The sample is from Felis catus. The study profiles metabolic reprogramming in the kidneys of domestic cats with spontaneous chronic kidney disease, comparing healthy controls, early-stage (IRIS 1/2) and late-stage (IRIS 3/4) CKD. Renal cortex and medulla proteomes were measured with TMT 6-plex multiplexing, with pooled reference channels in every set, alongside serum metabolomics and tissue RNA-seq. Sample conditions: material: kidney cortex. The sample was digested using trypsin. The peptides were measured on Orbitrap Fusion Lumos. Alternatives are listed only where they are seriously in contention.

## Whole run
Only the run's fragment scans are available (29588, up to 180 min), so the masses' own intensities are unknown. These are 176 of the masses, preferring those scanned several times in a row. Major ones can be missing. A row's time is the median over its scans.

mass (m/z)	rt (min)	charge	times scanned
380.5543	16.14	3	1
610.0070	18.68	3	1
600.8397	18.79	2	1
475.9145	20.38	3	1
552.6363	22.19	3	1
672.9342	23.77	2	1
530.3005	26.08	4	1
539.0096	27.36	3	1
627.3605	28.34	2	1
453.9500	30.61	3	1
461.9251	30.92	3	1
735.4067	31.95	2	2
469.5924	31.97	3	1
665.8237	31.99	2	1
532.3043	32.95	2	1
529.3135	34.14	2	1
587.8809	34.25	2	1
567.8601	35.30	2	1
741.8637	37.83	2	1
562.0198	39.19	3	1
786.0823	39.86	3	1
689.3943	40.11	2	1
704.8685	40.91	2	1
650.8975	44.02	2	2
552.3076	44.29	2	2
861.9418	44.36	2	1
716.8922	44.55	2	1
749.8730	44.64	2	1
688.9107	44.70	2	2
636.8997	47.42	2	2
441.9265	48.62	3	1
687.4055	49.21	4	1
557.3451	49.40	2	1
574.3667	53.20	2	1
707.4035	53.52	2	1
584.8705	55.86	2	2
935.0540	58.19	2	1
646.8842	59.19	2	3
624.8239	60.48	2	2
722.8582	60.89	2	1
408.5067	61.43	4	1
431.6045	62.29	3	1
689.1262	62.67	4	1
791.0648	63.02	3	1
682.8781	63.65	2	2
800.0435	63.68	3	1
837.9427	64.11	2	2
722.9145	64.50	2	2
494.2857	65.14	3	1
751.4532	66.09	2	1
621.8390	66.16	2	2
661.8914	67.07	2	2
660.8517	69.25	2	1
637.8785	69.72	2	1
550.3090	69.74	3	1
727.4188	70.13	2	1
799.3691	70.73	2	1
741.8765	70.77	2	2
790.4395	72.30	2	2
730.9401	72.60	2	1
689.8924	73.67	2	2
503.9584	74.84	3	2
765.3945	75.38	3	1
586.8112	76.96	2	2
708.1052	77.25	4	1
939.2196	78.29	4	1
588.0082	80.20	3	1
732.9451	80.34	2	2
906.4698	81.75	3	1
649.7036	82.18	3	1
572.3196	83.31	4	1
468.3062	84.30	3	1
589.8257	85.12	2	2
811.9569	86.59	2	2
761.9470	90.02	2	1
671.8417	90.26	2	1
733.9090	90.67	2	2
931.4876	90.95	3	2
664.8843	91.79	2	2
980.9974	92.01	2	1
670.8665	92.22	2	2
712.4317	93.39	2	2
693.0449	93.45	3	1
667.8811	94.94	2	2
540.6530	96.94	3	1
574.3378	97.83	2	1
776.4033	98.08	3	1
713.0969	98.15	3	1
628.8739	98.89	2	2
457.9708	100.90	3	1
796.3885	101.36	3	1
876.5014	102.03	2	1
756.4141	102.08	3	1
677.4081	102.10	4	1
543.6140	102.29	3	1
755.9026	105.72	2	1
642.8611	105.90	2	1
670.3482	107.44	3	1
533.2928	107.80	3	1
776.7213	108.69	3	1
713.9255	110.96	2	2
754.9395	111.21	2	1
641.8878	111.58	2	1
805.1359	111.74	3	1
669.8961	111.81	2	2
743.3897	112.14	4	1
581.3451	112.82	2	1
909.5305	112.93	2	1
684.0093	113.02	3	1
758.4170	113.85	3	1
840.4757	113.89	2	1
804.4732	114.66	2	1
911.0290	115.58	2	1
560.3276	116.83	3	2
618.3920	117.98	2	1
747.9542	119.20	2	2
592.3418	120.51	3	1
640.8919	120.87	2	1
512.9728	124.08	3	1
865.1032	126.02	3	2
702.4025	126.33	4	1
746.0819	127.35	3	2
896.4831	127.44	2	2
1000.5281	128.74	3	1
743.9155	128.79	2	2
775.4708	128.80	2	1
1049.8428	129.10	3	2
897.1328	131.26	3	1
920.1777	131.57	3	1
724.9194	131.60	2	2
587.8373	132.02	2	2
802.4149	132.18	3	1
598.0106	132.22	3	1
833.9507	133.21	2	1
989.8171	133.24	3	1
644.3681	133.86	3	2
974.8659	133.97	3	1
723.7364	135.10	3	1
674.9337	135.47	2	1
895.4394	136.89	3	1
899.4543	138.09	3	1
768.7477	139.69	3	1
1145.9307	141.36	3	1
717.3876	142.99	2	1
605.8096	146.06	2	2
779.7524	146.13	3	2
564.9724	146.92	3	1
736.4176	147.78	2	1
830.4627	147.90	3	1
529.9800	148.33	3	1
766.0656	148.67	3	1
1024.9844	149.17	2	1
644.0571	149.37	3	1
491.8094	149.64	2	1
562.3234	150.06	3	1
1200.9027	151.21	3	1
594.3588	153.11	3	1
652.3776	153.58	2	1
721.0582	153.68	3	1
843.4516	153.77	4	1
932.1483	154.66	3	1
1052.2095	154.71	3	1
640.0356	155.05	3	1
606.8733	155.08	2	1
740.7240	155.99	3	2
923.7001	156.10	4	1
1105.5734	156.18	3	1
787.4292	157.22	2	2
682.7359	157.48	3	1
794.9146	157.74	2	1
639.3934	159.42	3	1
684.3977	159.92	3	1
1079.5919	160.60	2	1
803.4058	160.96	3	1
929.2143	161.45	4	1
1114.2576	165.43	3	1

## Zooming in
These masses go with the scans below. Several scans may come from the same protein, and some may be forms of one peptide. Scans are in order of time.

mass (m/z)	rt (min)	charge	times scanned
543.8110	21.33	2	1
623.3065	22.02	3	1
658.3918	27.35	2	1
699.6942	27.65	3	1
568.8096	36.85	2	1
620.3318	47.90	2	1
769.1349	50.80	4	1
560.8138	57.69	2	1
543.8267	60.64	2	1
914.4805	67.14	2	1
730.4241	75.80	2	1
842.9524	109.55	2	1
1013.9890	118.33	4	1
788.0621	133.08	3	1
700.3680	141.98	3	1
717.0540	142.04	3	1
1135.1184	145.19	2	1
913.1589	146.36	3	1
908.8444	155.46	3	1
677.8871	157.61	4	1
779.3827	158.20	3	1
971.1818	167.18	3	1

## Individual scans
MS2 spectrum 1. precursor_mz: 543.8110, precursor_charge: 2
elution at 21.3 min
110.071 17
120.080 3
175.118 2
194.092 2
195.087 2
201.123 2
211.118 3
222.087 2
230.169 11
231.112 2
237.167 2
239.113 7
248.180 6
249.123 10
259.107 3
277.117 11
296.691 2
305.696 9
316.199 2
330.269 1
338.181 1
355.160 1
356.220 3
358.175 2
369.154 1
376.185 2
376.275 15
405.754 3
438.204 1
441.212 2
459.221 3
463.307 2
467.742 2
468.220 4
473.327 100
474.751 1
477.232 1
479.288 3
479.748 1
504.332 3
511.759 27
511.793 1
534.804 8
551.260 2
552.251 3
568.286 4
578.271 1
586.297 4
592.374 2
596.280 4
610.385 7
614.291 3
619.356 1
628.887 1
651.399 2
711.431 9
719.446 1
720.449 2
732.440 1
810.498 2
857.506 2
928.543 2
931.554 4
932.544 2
Ranked matches:
1) EFVTHPK[+229.1629] (secure, 99%)
Protein: Cytosol aminopeptidase (LAP3, A0ABI7ZFA4)
Fragment matches: 110.071 imm. H, 120.080 imm. F, 201.123 int VT, 211.118 int TH-28, 230.169 intact tag, 239.113 int TH, 249.123 a2, 259.107 b2-18, 277.117 b2, 338.181 int VTH, 356.220 y4^2+, 358.175 b3-18, 376.185 b3, 376.275 y1, 405.754 y5^2+, 459.221 b4-18, 473.327 y2, 477.232 b4, 479.288 y6^2+, 534.804 p-18^2+, 586.297 a5, 592.374 y3-18, 596.280 b5-18, 610.385 y3, 614.291 b5, 711.431 y4, 810.498 y5

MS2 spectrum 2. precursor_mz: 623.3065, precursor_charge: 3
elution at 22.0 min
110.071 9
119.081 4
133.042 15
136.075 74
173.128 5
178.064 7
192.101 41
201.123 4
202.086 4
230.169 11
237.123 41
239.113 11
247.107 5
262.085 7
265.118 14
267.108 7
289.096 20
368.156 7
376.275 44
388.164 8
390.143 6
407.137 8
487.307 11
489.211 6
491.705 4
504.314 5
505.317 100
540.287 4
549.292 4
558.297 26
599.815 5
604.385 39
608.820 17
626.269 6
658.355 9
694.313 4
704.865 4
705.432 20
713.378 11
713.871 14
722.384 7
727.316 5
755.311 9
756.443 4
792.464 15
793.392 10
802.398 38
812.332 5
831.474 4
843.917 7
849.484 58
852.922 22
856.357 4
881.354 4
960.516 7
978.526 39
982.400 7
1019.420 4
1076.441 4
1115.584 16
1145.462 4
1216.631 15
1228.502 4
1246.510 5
Ranked matches:
1) YTC[+57.0215]QVTHEGSTVEK[+229.1629] (secure, 99%)
Protein: IgG lambda chain constant region (A0A291NH60)
Fragment matches: 110.071 imm. H, 133.042 imm. C(cam), 136.075 imm. Y, 173.128 int VT-28, 201.123 int VT, 230.169 intact tag, 237.123 a2, 239.113 int TH, 247.107 b2-18, 262.085 int TC[+57.0215], 265.118 b2, 267.108 int HE, 289.096 int C[+57.0215]Q, 368.156 int THE, 376.275 y1, 388.164 int C[+57.0215]QV, 390.143 int TC[+57.0215]Q, 407.137 b3-18, 487.307 y2-18, 489.211 int TC[+57.0215]QV, 505.317 y2, 549.292 y8-18^2+, 558.297 y8^2+, 599.815 y9-18^2+, 604.385 y3, 608.820 y9^2+, 658.355 y10^2+, 705.432 y4, 713.378 y11-18^2+, 713.871 y11-17^2+, 722.384 y11^2+, 792.464 y5, 793.392 y12-18^2+, 802.398 y12^2+, 831.474 y6-18, 843.917 y13-18^2+, 849.484 y6, 852.922 y13^2+, 960.516 y7-18, 978.526 y7, 1019.420 b8, 1076.441 b9, 1115.584 y8, 1145.462 b10-18, 1216.631 y9, 1246.510 b11-18

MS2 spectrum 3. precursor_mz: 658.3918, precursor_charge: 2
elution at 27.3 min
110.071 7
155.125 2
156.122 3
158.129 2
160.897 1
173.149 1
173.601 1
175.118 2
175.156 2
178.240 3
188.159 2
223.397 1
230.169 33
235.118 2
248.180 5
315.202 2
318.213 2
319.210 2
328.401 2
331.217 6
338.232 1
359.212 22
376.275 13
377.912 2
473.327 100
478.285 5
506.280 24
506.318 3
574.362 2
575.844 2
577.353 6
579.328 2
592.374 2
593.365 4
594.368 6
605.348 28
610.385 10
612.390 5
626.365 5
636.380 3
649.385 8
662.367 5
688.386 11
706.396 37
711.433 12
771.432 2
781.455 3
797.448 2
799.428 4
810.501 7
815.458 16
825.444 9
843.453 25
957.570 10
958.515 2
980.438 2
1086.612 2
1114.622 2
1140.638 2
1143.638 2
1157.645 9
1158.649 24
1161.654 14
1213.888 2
Against scan 1, the neutral mass is about 229.16 Da heavier. The peaks in common include scan 1's y1, y2, y3, y4 and y5. Moved by the same mass: that scan's b2 to 506.280, b3 to 605.348, b4 to 706.396, b5 to 843.453.
Ranked matches:
1) [+229.1629]-EFVTHPK[+229.1629] (secure, 99%)
Protein: Cytosol aminopeptidase (LAP3, A0ABI7ZFA4)
Fragment matches: 110.071 imm. H, 230.169 intact tag, 235.118 int HP, 331.217 a1, 359.212 b1, 376.275 y1, 473.327 y2, 478.285 a2, 506.280 b2, 577.353 a3, 592.374 y3-18, 593.365 y3-17, 605.348 b3, 610.385 y3, 649.385 p-18^2+, 688.386 b4-18, 706.396 b4, 711.433 y4, 810.501 y5, 815.458 a5, 825.444 b5-18, 843.453 b5, 957.570 y6

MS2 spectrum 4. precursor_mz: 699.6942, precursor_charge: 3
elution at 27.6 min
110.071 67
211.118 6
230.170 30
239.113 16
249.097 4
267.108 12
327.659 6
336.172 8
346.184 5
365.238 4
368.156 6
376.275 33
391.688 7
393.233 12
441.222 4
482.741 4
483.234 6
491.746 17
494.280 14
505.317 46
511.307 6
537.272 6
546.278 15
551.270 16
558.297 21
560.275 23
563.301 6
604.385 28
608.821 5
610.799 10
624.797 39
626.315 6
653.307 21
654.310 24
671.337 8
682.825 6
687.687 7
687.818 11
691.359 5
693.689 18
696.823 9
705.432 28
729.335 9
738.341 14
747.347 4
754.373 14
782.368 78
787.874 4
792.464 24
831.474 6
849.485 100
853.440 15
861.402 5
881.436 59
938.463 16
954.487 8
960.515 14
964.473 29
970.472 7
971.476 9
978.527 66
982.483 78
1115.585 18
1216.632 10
Relative to scan 2, this peptide measures about 229.16 Da heavier. Recurring here: scan 2's y4, y5, y6, y7, y8, y8^2+, y9 and y9^2+. Shifted by that mass: scan 2's b2 to 494.280.
Ranked matches:
1) [+229.1629]-YTC[+57.0215]QVTHEGSTVEK[+229.1629] (secure, 99%)
Protein: IgG lambda chain constant region (A0A291NH60)
Fragment matches: 110.071 imm. H, 211.118 int TH-28, 230.170 intact tag, 239.113 int TH, 249.097 int HE-18, 267.108 int HE, 365.238 a1, 368.156 int THE, 376.275 y1, 393.233 b1, 494.280 b2, 505.317 y2, 551.270 b7-18^2+, 558.297 y8^2+, 560.275 b7^2+, 604.385 y3, 608.821 y9^2+, 624.797 b8^2+, 626.315 a3, 653.307 b9^2+, 654.310 b3, 687.818 b10-18^2+, 693.689 p-18^3+, 696.823 b10^2+, 705.432 y4, 738.341 b11-18^2+, 747.347 b11^2+, 754.373 a4, 782.368 b4, 787.874 b12-18^2+, 792.464 y5, 831.474 y6-18, 849.485 y6, 853.440 a5, 861.402 b13^2+, 881.436 b5, 954.487 a6, 960.515 y7-18, 964.473 b6-18, 978.527 y7, 982.483 b6, 1115.585 y8, 1216.632 y9

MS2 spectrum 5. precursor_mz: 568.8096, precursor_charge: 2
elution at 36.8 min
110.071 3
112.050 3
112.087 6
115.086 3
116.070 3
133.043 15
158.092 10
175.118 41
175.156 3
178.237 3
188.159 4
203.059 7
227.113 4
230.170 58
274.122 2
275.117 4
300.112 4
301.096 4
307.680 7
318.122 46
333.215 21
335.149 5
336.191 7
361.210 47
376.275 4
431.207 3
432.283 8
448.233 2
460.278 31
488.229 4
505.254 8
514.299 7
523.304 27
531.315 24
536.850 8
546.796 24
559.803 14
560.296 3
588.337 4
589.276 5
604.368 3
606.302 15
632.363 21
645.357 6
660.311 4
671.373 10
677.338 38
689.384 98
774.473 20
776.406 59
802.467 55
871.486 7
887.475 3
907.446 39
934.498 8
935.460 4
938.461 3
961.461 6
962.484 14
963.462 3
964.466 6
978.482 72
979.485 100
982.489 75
Ranked matches:
1) [+229.1629]-MVATGIC[+57.0215]R (secure, 99%)
Protein: alcohol dehydrogenase (ADH1C, A0ABI7ZWV5)
Fragment matches: 112.087 imm. R-17, 133.043 imm. C(cam), 158.092 y1-17, 175.118 y1, 230.170 intact tag, 274.122 int IC[+57.0215], 318.122 y2-17, 333.215 a1, 335.149 y2, 361.210 b1, 431.207 y3-17, 432.283 a2, 448.233 y3, 460.278 b2, 488.229 y4-17, 505.254 y4, 531.315 b3, 559.803 p-18^2+, 560.296 p-17^2+, 589.276 y5-17, 604.368 a4, 606.302 y5, 632.363 b4, 660.311 y6-17, 671.373 b5-18, 677.338 y6, 689.384 b5, 774.473 a6, 776.406 y7, 802.467 b6

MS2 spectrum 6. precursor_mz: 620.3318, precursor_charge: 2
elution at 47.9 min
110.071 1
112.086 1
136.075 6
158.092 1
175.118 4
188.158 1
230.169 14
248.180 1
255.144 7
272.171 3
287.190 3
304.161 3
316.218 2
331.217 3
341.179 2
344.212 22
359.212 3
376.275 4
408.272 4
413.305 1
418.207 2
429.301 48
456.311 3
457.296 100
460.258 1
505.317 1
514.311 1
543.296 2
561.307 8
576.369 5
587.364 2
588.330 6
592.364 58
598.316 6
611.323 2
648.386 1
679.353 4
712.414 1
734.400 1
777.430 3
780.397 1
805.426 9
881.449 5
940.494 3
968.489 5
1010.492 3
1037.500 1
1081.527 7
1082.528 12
Ranked matches:
1) [+229.1629]-ETTPFYPR (secure, 99%)
Protein: GDP-mannose 4,6-dehydratase (GMDS, A0ABI7ZR90)
Fragment matches: 112.086 imm. R-17, 136.075 imm. Y, 158.092 y1-17, 175.118 y1, 230.169 intact tag, 255.144 y2-17, 272.171 y2, 331.217 a1, 359.212 b1, 418.207 y3-17, 460.258 b2, 543.296 b3-18, 561.307 b3, 611.323 p-18^2+, 679.353 y5, 777.430 a5, 780.397 y6, 805.426 b5, 881.449 y7, 940.494 a6, 968.489 b6

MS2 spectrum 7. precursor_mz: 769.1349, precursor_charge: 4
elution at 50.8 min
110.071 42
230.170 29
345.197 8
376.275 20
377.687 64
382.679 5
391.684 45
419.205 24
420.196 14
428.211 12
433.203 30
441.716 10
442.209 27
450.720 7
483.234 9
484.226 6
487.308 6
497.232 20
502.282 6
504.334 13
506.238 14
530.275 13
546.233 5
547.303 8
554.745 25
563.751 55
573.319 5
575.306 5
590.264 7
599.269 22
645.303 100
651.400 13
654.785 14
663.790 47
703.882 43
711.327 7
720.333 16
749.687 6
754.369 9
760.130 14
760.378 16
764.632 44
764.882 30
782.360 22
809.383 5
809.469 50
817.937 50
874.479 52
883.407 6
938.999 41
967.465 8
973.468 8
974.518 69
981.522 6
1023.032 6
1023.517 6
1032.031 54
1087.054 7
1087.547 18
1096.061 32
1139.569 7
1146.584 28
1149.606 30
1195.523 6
Ranked matches:
1) [+229.1629]-DGQDHTQDAELVETRPAGDGTFQK[+229.1629] (secure, 99%)
Protein: MHC class I antigen (FLA-E, A0A516V1E7)
Fragment matches: 110.071 imm. H, 230.170 intact tag, 345.197 b1, 376.275 y1, 382.679 b5-18^2+, 391.684 b5^2+, 433.203 b6-18^2+, 442.209 b6^2+, 487.308 y2-17, 497.232 b7-18^2+, 502.282 a3, 504.334 y2, 506.238 b7^2+, 530.275 b3, 554.745 b8-18^2+, 563.751 b8^2+, 575.306 y9^2+, 590.264 b9-18^2+, 599.269 b9^2+, 645.303 b4, 651.400 y3, 654.785 b10-18^2+, 663.790 b10^2+, 703.882 y11^2+, 711.327 b11-18^2+, 720.333 b11^2+, 754.369 a5, 764.632 p-18^4+, 764.882 p-17^4+, 782.360 b5, 809.469 y5, 817.937 y13^2+, 874.479 y14^2+, 883.407 b6, 938.999 y15^2+, 974.518 y16^2+, 981.522 y7, 1023.032 y17-18^2+, 1023.517 y17-17^2+, 1032.031 y17^2+, 1087.054 y18-18^2+, 1087.547 y18-17^2+, 1096.061 y18^2+, 1146.584 y19^2+, 1149.606 y9

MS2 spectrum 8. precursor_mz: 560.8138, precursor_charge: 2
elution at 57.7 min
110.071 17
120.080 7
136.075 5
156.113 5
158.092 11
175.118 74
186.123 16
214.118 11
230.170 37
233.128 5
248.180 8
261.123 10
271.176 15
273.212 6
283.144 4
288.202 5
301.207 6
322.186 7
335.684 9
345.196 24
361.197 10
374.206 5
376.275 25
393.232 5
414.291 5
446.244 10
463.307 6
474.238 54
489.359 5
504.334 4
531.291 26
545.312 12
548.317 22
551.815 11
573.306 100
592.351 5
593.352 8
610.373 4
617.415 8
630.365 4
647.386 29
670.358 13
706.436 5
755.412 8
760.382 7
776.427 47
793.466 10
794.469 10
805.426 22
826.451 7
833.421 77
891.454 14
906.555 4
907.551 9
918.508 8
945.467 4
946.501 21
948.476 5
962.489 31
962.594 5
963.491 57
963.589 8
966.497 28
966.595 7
Ranked matches:
1) [+229.1629]-DEVPYLR (secure, 99%)
Protein: Cytosol aminopeptidase (LAP3, A0ABI7ZFA4)
Fragment matches: 136.075 imm. Y, 158.092 y1-17, 175.118 y1, 230.170 intact tag, 233.128 int PY-28, 261.123 int PY, 271.176 y2-17, 288.202 y2, 345.196 b1, 374.206 int PYL, 446.244 a2, 474.238 b2, 531.291 y4-17, 545.312 a3, 548.317 y4, 573.306 b3, 630.365 y5-17, 647.386 y5, 670.358 b4, 776.427 y6, 805.426 a5, 833.421 b5, 918.508 a6, 946.501 b6

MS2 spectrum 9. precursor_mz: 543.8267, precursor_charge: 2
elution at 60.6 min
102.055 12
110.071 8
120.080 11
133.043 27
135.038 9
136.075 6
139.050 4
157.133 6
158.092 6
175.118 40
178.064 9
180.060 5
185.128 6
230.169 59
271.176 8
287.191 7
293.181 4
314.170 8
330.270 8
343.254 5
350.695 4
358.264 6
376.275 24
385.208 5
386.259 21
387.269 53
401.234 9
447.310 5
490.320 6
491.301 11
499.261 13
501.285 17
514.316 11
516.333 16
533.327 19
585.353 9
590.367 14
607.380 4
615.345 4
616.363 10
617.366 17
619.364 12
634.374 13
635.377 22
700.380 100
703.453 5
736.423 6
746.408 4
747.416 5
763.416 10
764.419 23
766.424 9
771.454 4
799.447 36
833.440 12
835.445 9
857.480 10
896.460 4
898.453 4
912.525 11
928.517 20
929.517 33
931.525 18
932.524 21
Ranked matches:
1) [+229.1629]-GNLAN[+0.9840]VIR (secure, 99%)
Protein: ADP/ATP translocase (SLC25A4, A0ABI7VVB8)
Fragment matches: 158.092 y1-17, 175.118 y1, 230.169 intact tag, 271.176 y2-17, 287.191 b1, 387.269 y3, 401.234 b2, 514.316 b3, 585.353 b4, 700.380 b5, 771.454 a6, 799.447 b6, 912.525 b7

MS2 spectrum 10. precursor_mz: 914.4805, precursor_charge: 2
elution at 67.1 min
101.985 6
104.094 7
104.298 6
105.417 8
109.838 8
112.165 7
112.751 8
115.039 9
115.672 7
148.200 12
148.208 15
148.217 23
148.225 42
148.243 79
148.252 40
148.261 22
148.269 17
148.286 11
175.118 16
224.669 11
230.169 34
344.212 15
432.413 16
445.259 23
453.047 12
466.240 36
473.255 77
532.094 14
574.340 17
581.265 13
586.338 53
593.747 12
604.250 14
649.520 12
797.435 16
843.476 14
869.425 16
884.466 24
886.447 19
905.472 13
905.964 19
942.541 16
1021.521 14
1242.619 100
Ranked matches:
1) [+229.1629]-NEIPNSHILDQYR (secure, 99%)
Protein: Cystathionine beta-synthase (CBS, A0ABI7ZK01)
Fragment matches: 175.118 y1, 230.169 intact tag, 344.212 b1, 445.259 a2, 466.240 y3, 473.255 b2, 581.265 y4, 586.338 b3, 797.435 b5, 884.466 b6, 905.472 p-18^2+, 905.964 p-17^2+, 1021.521 b7, 1242.619 y10

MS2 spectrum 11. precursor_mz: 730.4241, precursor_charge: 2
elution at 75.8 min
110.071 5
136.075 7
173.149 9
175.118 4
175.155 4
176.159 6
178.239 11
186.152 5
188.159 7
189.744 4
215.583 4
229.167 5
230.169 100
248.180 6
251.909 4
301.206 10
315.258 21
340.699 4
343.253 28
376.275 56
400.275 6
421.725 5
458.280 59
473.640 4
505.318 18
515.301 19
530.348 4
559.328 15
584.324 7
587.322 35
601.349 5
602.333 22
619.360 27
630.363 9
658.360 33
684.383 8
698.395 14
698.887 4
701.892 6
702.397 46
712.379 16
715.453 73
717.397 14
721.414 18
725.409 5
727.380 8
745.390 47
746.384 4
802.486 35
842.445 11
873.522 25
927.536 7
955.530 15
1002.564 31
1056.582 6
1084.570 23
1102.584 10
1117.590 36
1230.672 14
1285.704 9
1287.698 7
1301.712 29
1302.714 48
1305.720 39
Ranked matches:
1) [+229.1629]-IDEASPLEK[+229.1629] (secure, 99%)
Protein: alcohol dehydrogenase (ADH1C, A0ABI7ZWV5)
Fragment matches: 230.169 intact tag, 315.258 a1, 343.253 b1, 376.275 y1, 458.280 b2, 505.318 y2, 559.328 a3, 587.322 b3, 630.363 a4, 658.360 b4, 715.453 y4, 717.397 a5, 721.414 p-18^2+, 727.380 b5-18, 745.390 b5, 802.486 y5, 842.445 b6, 873.522 y6, 927.536 a7, 955.530 b7, 1002.564 y7, 1084.570 b8, 1117.590 y8

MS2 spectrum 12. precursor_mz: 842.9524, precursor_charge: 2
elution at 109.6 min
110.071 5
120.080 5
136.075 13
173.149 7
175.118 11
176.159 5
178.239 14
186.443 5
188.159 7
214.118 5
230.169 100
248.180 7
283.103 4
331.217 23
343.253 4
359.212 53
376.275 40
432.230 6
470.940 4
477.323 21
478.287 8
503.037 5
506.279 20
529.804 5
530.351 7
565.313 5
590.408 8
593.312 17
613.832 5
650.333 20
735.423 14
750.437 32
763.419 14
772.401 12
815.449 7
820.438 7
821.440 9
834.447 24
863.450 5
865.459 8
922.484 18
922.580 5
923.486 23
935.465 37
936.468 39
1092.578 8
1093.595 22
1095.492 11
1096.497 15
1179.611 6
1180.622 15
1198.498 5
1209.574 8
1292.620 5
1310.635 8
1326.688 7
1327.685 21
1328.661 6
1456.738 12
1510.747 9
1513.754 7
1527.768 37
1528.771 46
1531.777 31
Ranked matches:
1) [+229.1629]-EFSGLGDC[+57.0215]LTK[+229.1629] (secure, 99%)
Protein: a variant or close relative of ADP/ATP translocase (SLC25A4, A0ABI7VVB8)
Fragment matches: 120.080 imm. F, 230.169 intact tag, 331.217 a1, 359.212 b1, 376.275 y1, 477.323 y2, 478.287 a2, 506.279 b2, 565.313 a3, 590.408 y3, 593.312 b3, 650.333 b4, 735.423 a5, 750.437 y4, 763.419 b5, 820.438 b6, 865.459 y5, 922.484 y6, 935.465 b7, 936.468 b7 13C, 1095.492 b8, 1096.497 b8 13C, 1179.611 y9, 1326.688 y10

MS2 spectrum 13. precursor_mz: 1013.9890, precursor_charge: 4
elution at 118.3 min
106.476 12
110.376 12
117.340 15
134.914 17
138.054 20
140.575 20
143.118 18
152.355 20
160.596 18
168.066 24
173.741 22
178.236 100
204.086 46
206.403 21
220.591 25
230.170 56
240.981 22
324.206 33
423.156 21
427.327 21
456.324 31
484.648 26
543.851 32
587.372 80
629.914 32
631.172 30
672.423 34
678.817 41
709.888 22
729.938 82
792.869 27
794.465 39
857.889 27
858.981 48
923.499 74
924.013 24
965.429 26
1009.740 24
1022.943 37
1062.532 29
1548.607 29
Ranked matches:
1) [+229.1629]-GVK[+229.1629]PVFSIGDEEEYDTDEIDSSSMSDDDRK[+229.1629] (probable, 90%)
Protein: TBC1 domain family member 23 (TBC1D23, A0ABI7X8V8)
Fragment matches: 230.170 intact tag, 324.206 y3^2+, 543.851 b6^2+, 587.372 b7^2+, 672.423 b9^2+, 678.817 y10^2+, 729.938 b10^2+, 792.869 y12^2+, 794.465 b11^2+, 858.981 b12^2+, 923.499 b13^2+, 965.429 y15^2+, 1009.740 p-17^4+, 1022.943 y16^2+

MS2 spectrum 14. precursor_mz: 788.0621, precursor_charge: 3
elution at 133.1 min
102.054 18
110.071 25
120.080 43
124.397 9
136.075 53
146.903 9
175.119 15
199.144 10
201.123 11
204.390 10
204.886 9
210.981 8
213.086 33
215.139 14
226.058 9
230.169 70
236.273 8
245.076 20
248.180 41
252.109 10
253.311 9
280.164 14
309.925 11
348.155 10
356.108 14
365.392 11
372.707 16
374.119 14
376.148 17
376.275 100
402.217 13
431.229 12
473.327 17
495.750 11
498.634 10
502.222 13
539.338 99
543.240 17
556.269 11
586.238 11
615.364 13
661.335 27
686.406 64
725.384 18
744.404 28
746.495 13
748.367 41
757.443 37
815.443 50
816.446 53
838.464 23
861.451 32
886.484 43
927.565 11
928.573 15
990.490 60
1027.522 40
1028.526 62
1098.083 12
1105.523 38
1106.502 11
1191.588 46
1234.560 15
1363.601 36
Ranked matches:
1) [+229.1629]-SQTDSLEDEEIEAFYK[+229.1629] (secure, 99%)
Protein: Phosphoinositide phospholipase C (PLCD1, A0ABI7WPV0)
Fragment matches: 102.054 imm. E, 120.080 imm. F, 136.075 imm. Y, 201.123 int SL, 230.169 intact tag, 245.076 int ED, 348.155 int EAF, 356.108 int EDE-18, 374.119 int EDE, 376.275 y1, 539.338 y2, 661.335 b4, 686.406 y3, 748.367 b5, 757.443 y4, 861.451 b6, 886.484 y5, 990.490 b7, 1105.523 b8, 1234.560 b9, 1363.601 b10

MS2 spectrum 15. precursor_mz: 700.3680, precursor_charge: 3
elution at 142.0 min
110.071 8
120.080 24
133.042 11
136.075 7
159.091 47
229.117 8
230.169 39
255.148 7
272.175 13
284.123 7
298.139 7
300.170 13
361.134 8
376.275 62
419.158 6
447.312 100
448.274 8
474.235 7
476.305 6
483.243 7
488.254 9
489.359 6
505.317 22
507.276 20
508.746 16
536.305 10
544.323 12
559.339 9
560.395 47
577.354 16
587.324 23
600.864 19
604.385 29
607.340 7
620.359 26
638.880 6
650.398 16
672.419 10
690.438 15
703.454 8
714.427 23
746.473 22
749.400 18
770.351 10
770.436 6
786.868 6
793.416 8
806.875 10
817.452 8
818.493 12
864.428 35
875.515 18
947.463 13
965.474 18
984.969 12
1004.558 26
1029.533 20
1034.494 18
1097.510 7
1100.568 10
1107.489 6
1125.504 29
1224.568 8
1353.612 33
Ranked matches:
1) [+229.1629]-NYLEDTC[+57.0215]VEWLAK[+229.1629] (secure, 99%)
Protein: MHC class I antigen (FLA-E, A0A516V1E7)
Fragment matches: 133.042 imm. C(cam), 136.075 imm. Y, 159.091 imm. W, 229.117 int VE, 230.169 intact tag, 272.175 int WL-28, 300.170 int WL, 376.275 y1, 447.312 y2, 507.276 b2, 560.395 y3, 620.359 b3, 746.473 y4, 749.400 b4, 864.428 b5, 875.515 y5, 947.463 b6-18, 965.474 b6, 1097.510 a7, 1107.489 b7-18, 1125.504 b7, 1224.568 b8, 1353.612 b9

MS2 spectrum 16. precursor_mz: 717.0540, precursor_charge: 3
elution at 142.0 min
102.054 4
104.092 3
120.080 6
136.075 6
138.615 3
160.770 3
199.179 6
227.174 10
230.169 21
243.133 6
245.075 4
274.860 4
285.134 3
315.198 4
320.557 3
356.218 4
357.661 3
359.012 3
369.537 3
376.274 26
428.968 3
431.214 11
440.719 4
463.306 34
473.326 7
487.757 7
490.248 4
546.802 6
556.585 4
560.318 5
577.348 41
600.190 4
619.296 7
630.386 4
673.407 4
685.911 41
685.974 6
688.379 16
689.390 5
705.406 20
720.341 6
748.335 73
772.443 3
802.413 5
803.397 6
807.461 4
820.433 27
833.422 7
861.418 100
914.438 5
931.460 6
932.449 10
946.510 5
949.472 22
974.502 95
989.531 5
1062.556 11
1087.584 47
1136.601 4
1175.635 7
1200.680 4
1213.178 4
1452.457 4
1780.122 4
Ranked matches:
1) [+229.1629]-MEEEILLLEDQNSK[+229.1629] (secure, 99%)
Protein: Myosin heavy chain 10 (MYH10, A0ABI7Z1Y0)
Fragment matches: 102.054 imm. E, 199.179 int IL-28, 227.174 int IL, 230.169 intact tag, 243.133 int EI, 245.075 int ED, 356.218 int EIL, 376.274 y1, 463.306 y2, 490.248 b2, 560.318 y3-17, 577.348 y3, 619.296 b3, 688.379 y4-17, 705.406 y4, 720.341 a4, 748.335 b4, 820.433 y5, 833.422 a5, 861.418 b5, 931.460 y6-18, 932.449 y6-17, 946.510 a6, 949.472 y6, 974.502 b6, 1062.556 y7, 1087.584 b7, 1175.635 y8

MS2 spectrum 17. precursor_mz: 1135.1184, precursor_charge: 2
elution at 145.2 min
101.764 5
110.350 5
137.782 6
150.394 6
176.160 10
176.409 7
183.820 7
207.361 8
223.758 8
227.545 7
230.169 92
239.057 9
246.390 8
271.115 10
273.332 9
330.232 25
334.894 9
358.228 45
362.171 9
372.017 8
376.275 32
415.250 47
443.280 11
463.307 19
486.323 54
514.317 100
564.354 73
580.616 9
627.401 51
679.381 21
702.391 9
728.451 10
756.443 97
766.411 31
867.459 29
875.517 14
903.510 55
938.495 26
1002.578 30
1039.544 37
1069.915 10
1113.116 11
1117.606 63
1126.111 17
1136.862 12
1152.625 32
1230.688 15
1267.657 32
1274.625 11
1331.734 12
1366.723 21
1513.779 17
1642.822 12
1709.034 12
Ranked matches:
1) [+229.1629]-QGVLEFVDITATSDTSK[+229.1629] (secure, 99%)
Protein: Glutaredoxin-1 (GLRX, A0ABI7WSP4)
Fragment matches: 230.169 intact tag, 330.232 a1, 358.228 b1, 362.171 int FVD, 376.275 y1, 415.250 b2, 463.307 y2, 486.323 a3, 514.317 b3, 564.354 y3, 627.401 b4, 679.381 y4, 728.451 a5, 756.443 b5, 766.411 y5, 867.459 y6, 875.517 a6, 903.510 b6, 938.495 y7, 1002.578 b7, 1039.544 y8, 1117.606 b8, 1126.111 p-18^2+, 1152.625 y9, 1230.688 b9, 1267.657 y10, 1331.734 b10, 1366.723 y11, 1513.779 y12, 1642.822 y13

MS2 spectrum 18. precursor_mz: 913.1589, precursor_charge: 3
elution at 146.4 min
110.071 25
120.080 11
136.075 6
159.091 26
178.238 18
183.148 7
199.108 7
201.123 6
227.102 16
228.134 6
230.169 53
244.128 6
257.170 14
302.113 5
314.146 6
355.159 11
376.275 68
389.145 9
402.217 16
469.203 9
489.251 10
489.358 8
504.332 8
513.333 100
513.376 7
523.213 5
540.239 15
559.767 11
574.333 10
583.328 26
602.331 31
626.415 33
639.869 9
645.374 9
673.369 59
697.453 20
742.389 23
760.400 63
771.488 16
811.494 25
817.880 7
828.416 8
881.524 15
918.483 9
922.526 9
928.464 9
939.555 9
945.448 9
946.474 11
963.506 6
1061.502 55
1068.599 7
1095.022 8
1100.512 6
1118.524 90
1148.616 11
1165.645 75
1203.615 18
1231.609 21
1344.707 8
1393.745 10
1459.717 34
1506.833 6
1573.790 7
Ranked matches:
1) [+229.1629]-GDSLASWDGILDLPEQNAIHK[+229.1629] (secure, 99%)
Protein: TBC1 domain family member 23 (TBC1D23, A0ABI7X8V8)
Fragment matches: 110.071 imm. H, 159.091 imm. W, 199.108 int PE-28, 201.123 int SL, 227.102 int PE, 230.169 intact tag, 257.170 y2^2+, 302.113 int WD, 314.146 int QNA, 355.159 int PEQ, 376.275 y1, 389.145 int SWD, 402.217 b2, 469.203 int PEQN, 489.251 b3, 513.333 y2, 540.239 int PEQNA, 574.333 a4, 583.328 y8^2+, 602.331 b4, 626.415 y3, 639.869 y9^2+, 645.374 a5, 673.369 b5, 697.453 y4, 742.389 b6-18, 760.400 b6, 811.494 y5, 918.483 a7, 922.526 y6-17, 928.464 b7-18, 939.555 y6, 946.474 b7, 1061.502 b8, 1068.599 y7, 1100.512 b9-18, 1118.524 b9, 1148.616 y8-17, 1165.645 y8, 1203.615 a10, 1231.609 b10, 1344.707 b11, 1393.745 y10, 1459.717 b12, 1506.833 y11

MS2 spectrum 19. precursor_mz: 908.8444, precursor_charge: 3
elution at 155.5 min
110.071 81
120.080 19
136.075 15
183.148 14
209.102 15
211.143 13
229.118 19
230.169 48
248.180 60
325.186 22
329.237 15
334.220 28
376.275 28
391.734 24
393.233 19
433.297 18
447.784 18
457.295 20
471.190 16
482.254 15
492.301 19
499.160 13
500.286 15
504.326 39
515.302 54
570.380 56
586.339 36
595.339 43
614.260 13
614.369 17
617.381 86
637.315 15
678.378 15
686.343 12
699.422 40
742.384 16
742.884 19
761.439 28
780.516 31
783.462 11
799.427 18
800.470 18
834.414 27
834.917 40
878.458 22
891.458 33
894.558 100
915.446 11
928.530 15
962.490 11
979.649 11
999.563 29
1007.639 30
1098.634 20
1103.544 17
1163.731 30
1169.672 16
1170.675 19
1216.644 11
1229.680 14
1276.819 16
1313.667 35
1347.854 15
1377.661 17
Ranked matches:
1) [+229.1629]-LNLPINIVGLAPLC[+57.0215]ENM[+15.9949]PSGK[+229.1629] (secure, 99%)
Protein: Cytosol aminopeptidase (LAP3, A0ABI7ZFA4)
Fragment matches: 230.169 intact tag, 325.186 int NLP, 376.275 y1, 433.297 y2, 457.295 b2, 570.380 b3, 614.260 int PLC[+57.0215]EN, 617.381 y4, 780.516 b5, 878.458 y6, 894.558 b6, 979.649 a7, 1007.639 b7, 1163.731 b9, 1276.819 b10, 1313.667 y10-64, 1347.854 b11, 1377.661 y10

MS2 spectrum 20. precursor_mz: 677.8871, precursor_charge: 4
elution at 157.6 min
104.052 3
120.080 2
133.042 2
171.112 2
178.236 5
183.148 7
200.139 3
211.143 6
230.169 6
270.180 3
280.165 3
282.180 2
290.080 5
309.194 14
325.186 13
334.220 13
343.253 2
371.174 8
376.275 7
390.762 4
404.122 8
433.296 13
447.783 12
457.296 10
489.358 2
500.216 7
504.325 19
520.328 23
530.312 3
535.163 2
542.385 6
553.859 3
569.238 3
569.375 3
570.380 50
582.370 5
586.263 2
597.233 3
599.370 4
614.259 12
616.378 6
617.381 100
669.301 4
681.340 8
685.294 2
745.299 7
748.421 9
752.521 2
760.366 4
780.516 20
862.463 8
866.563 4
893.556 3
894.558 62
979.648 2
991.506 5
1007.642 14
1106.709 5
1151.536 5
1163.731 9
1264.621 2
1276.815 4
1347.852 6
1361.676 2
Relative to scan 19, the neutral mass is about 15.99 Da lighter. The peaks in common include that scan's b6, b7, b9, b10, b11, y1, y2 and y4. Shifted by that mass: scan 19's y6 to 862.463, y10 to 1361.676.
Ranked matches:
1) [+229.1629]-LNLPINIVGLAPLC[+57.0215]ENMPSGK[+229.1629] (secure, 99%)
Protein: Cytosol aminopeptidase (LAP3, A0ABI7ZFA4)
Fragment matches: 104.052 imm. M, 133.042 imm. C(cam), 171.112 int GL, 183.148 int LP-28, 211.143 int LP, 230.169 intact tag, 270.180 int IVG, 282.180 int LAP, 290.080 int C[+57.0215]E, 309.194 y4^2+, 325.186 int NLP, 343.253 b1, 371.174 int PLC[+57.0215], 376.275 y1, 404.122 int C[+57.0215]EN, 433.296 y2, 457.296 b2, 500.216 int PLC[+57.0215]E, 520.328 y3, 535.163 int C[+57.0215]ENM, 542.385 a3, 570.380 b3, 599.370 y4-18, 614.259 int PLC[+57.0215]EN, 617.381 y4, 681.340 y10^2+, 745.299 int PLC[+57.0215]ENM, 748.421 y5, 752.521 a5, 780.516 b5, 862.463 y6, 866.563 a6, 894.558 b6, 979.648 a7, 991.506 y7, 1007.642 b7, 1106.709 b8, 1151.536 y8, 1163.731 b9, 1264.621 y9, 1276.815 b10, 1347.852 b11, 1361.676 y10

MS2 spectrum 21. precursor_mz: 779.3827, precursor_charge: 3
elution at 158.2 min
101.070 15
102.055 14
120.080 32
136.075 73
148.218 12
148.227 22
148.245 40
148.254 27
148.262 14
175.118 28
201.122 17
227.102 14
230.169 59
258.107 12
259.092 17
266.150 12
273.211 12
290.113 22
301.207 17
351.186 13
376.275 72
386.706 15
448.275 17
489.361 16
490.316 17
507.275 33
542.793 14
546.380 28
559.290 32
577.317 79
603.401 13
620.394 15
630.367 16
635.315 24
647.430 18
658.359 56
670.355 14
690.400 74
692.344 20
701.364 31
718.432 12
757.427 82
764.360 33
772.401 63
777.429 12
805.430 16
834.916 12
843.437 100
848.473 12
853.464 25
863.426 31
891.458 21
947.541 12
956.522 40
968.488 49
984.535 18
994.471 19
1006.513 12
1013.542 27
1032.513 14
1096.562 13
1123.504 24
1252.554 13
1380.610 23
Ranked matches:
1) [+229.1629]-EQVDAALGAEEMVEMLTDR (secure, 99%)
Protein: Dynactin subunit 1 (DCTN1, A0ABI7YC85)
Fragment matches: 101.070 imm. Q, 102.055 imm. E, 175.118 y1, 230.169 intact tag, 258.107 int DAA, 635.315 y5, 701.364 b4, 764.360 y6, 772.401 b5, 843.437 b6, 863.426 y7, 956.522 b7, 994.471 y8, 1013.542 b8, 1123.504 y9, 1252.554 y10, 1380.610 y12

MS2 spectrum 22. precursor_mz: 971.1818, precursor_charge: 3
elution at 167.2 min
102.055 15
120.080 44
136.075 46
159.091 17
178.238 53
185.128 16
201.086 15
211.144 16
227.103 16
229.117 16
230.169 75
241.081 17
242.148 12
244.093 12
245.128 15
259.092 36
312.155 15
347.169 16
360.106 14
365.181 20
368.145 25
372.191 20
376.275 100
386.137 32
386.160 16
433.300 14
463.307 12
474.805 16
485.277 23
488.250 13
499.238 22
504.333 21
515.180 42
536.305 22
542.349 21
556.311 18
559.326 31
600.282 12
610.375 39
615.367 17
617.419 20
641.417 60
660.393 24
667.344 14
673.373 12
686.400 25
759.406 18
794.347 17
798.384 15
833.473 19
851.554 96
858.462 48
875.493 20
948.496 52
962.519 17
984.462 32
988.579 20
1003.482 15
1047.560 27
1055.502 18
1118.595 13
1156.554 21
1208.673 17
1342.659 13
Ranked matches:
1) [+229.1629]-VGQTAFDVADEDILGYLEELQK[+229.1629] (secure, 99%)
Protein: Protein phosphatase 1 regulatory subunit (PPP1R12A, A0ABI7X3W1)
Fragment matches: 102.055 imm. E, 120.080 imm. F, 136.075 imm. Y, 230.169 intact tag, 360.106 int DED, 376.275 y1, 504.333 y2, 615.367 b4, 617.419 y3, 686.400 b5, 833.473 b6, 858.462 y5-17, 875.493 y5, 948.496 b7, 988.579 y6, 1047.560 b8, 1118.595 b9, 1208.673 y8

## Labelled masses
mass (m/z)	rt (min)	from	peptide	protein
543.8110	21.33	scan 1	EFVTHPK[+229.1629]	LAP3
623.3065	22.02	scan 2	YTC[+57.0215]QVTHEGSTVEK[+229.1629]	IgG lambda chain constant region (A0A291NH60)
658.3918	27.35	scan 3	[+229.1629]-EFVTHPK[+229.1629]	LAP3
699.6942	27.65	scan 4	[+229.1629]-YTC[+57.0215]QVTHEGSTVEK[+229.1629]	IgG lambda chain constant region (A0A291NH60)
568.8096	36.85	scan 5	[+229.1629]-MVATGIC[+57.0215]R	ADH1C
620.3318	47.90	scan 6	[+229.1629]-ETTPFYPR	GMDS
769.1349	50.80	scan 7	[+229.1629]-DGQDHTQDAELVETRPAGDGTFQK[+229.1629]	FLA-E
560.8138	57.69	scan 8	[+229.1629]-DEVPYLR	LAP3
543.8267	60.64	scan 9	[+229.1629]-GNLAN[+0.9840]VIR	SLC25A4
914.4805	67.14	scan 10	[+229.1629]-NEIPNSHILDQYR	CBS
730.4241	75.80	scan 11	[+229.1629]-IDEASPLEK[+229.1629]	ADH1C
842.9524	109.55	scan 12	[+229.1629]-EFSGLGDC[+57.0215]LTK[+229.1629]	a variant or close relative of SLC25A4
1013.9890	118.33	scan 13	[+229.1629]-GVK[+229.1629]PVFSIGDEEEYDTDEIDSSSMSDDDRK[+229.1629]	TBC1D23
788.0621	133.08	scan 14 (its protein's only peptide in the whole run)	[+229.1629]-SQTDSLEDEEIEAFYK[+229.1629]	PLCD1 (rests on one peptide)
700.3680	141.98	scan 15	[+229.1629]-NYLEDTC[+57.0215]VEWLAK[+229.1629]	FLA-E
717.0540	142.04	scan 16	[+229.1629]-MEEEILLLEDQNSK[+229.1629]	MYH10
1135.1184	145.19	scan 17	[+229.1629]-QGVLEFVDITATSDTSK[+229.1629]	GLRX
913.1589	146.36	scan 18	[+229.1629]-GDSLASWDGILDLPEQNAIHK[+229.1629]	TBC1D23
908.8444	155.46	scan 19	[+229.1629]-LNLPINIVGLAPLC[+57.0215]ENM[+15.9949]PSGK[+229.1629]	LAP3
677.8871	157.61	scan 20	[+229.1629]-LNLPINIVGLAPLC[+57.0215]ENMPSGK[+229.1629]	LAP3
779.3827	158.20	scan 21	[+229.1629]-EQVDAALGAEEMVEMLTDR	DCTN1
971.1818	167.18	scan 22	[+229.1629]-VGQTAFDVADEDILGYLEELQK[+229.1629]	PPP1R12A

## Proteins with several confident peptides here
- Scans 1, 3, 8, 19 and 20: 3 peptides of Cytosol aminopeptidase (LAP3, A0ABI7ZFA4). These scans cover residues 322-342, 470-476 and 490-496 of its 519 residues.
- Scans 5 and 11: 2 peptides of alcohol dehydrogenase (ADH1C, A0ABI7ZWV5). These scans cover residues 41-48 and 161-169 of its 375 residues.
- Scans 7 and 15: 2 peptides of MHC class I antigen (FLA-E, A0A516V1E7). These scans cover residues 182-194 and 244-267 of its 362 residues.
- Scans 9 and 12: 2 peptides of ADP/ATP translocase (SLC25A4, A0ABI7VVB8) or of its close relatives.
- Scans 13 and 18: 2 peptides of TBC1 domain family member 23 (TBC1D23, A0ABI7X8V8). These scans cover residues 64-84 and 548-577 of its 652 residues.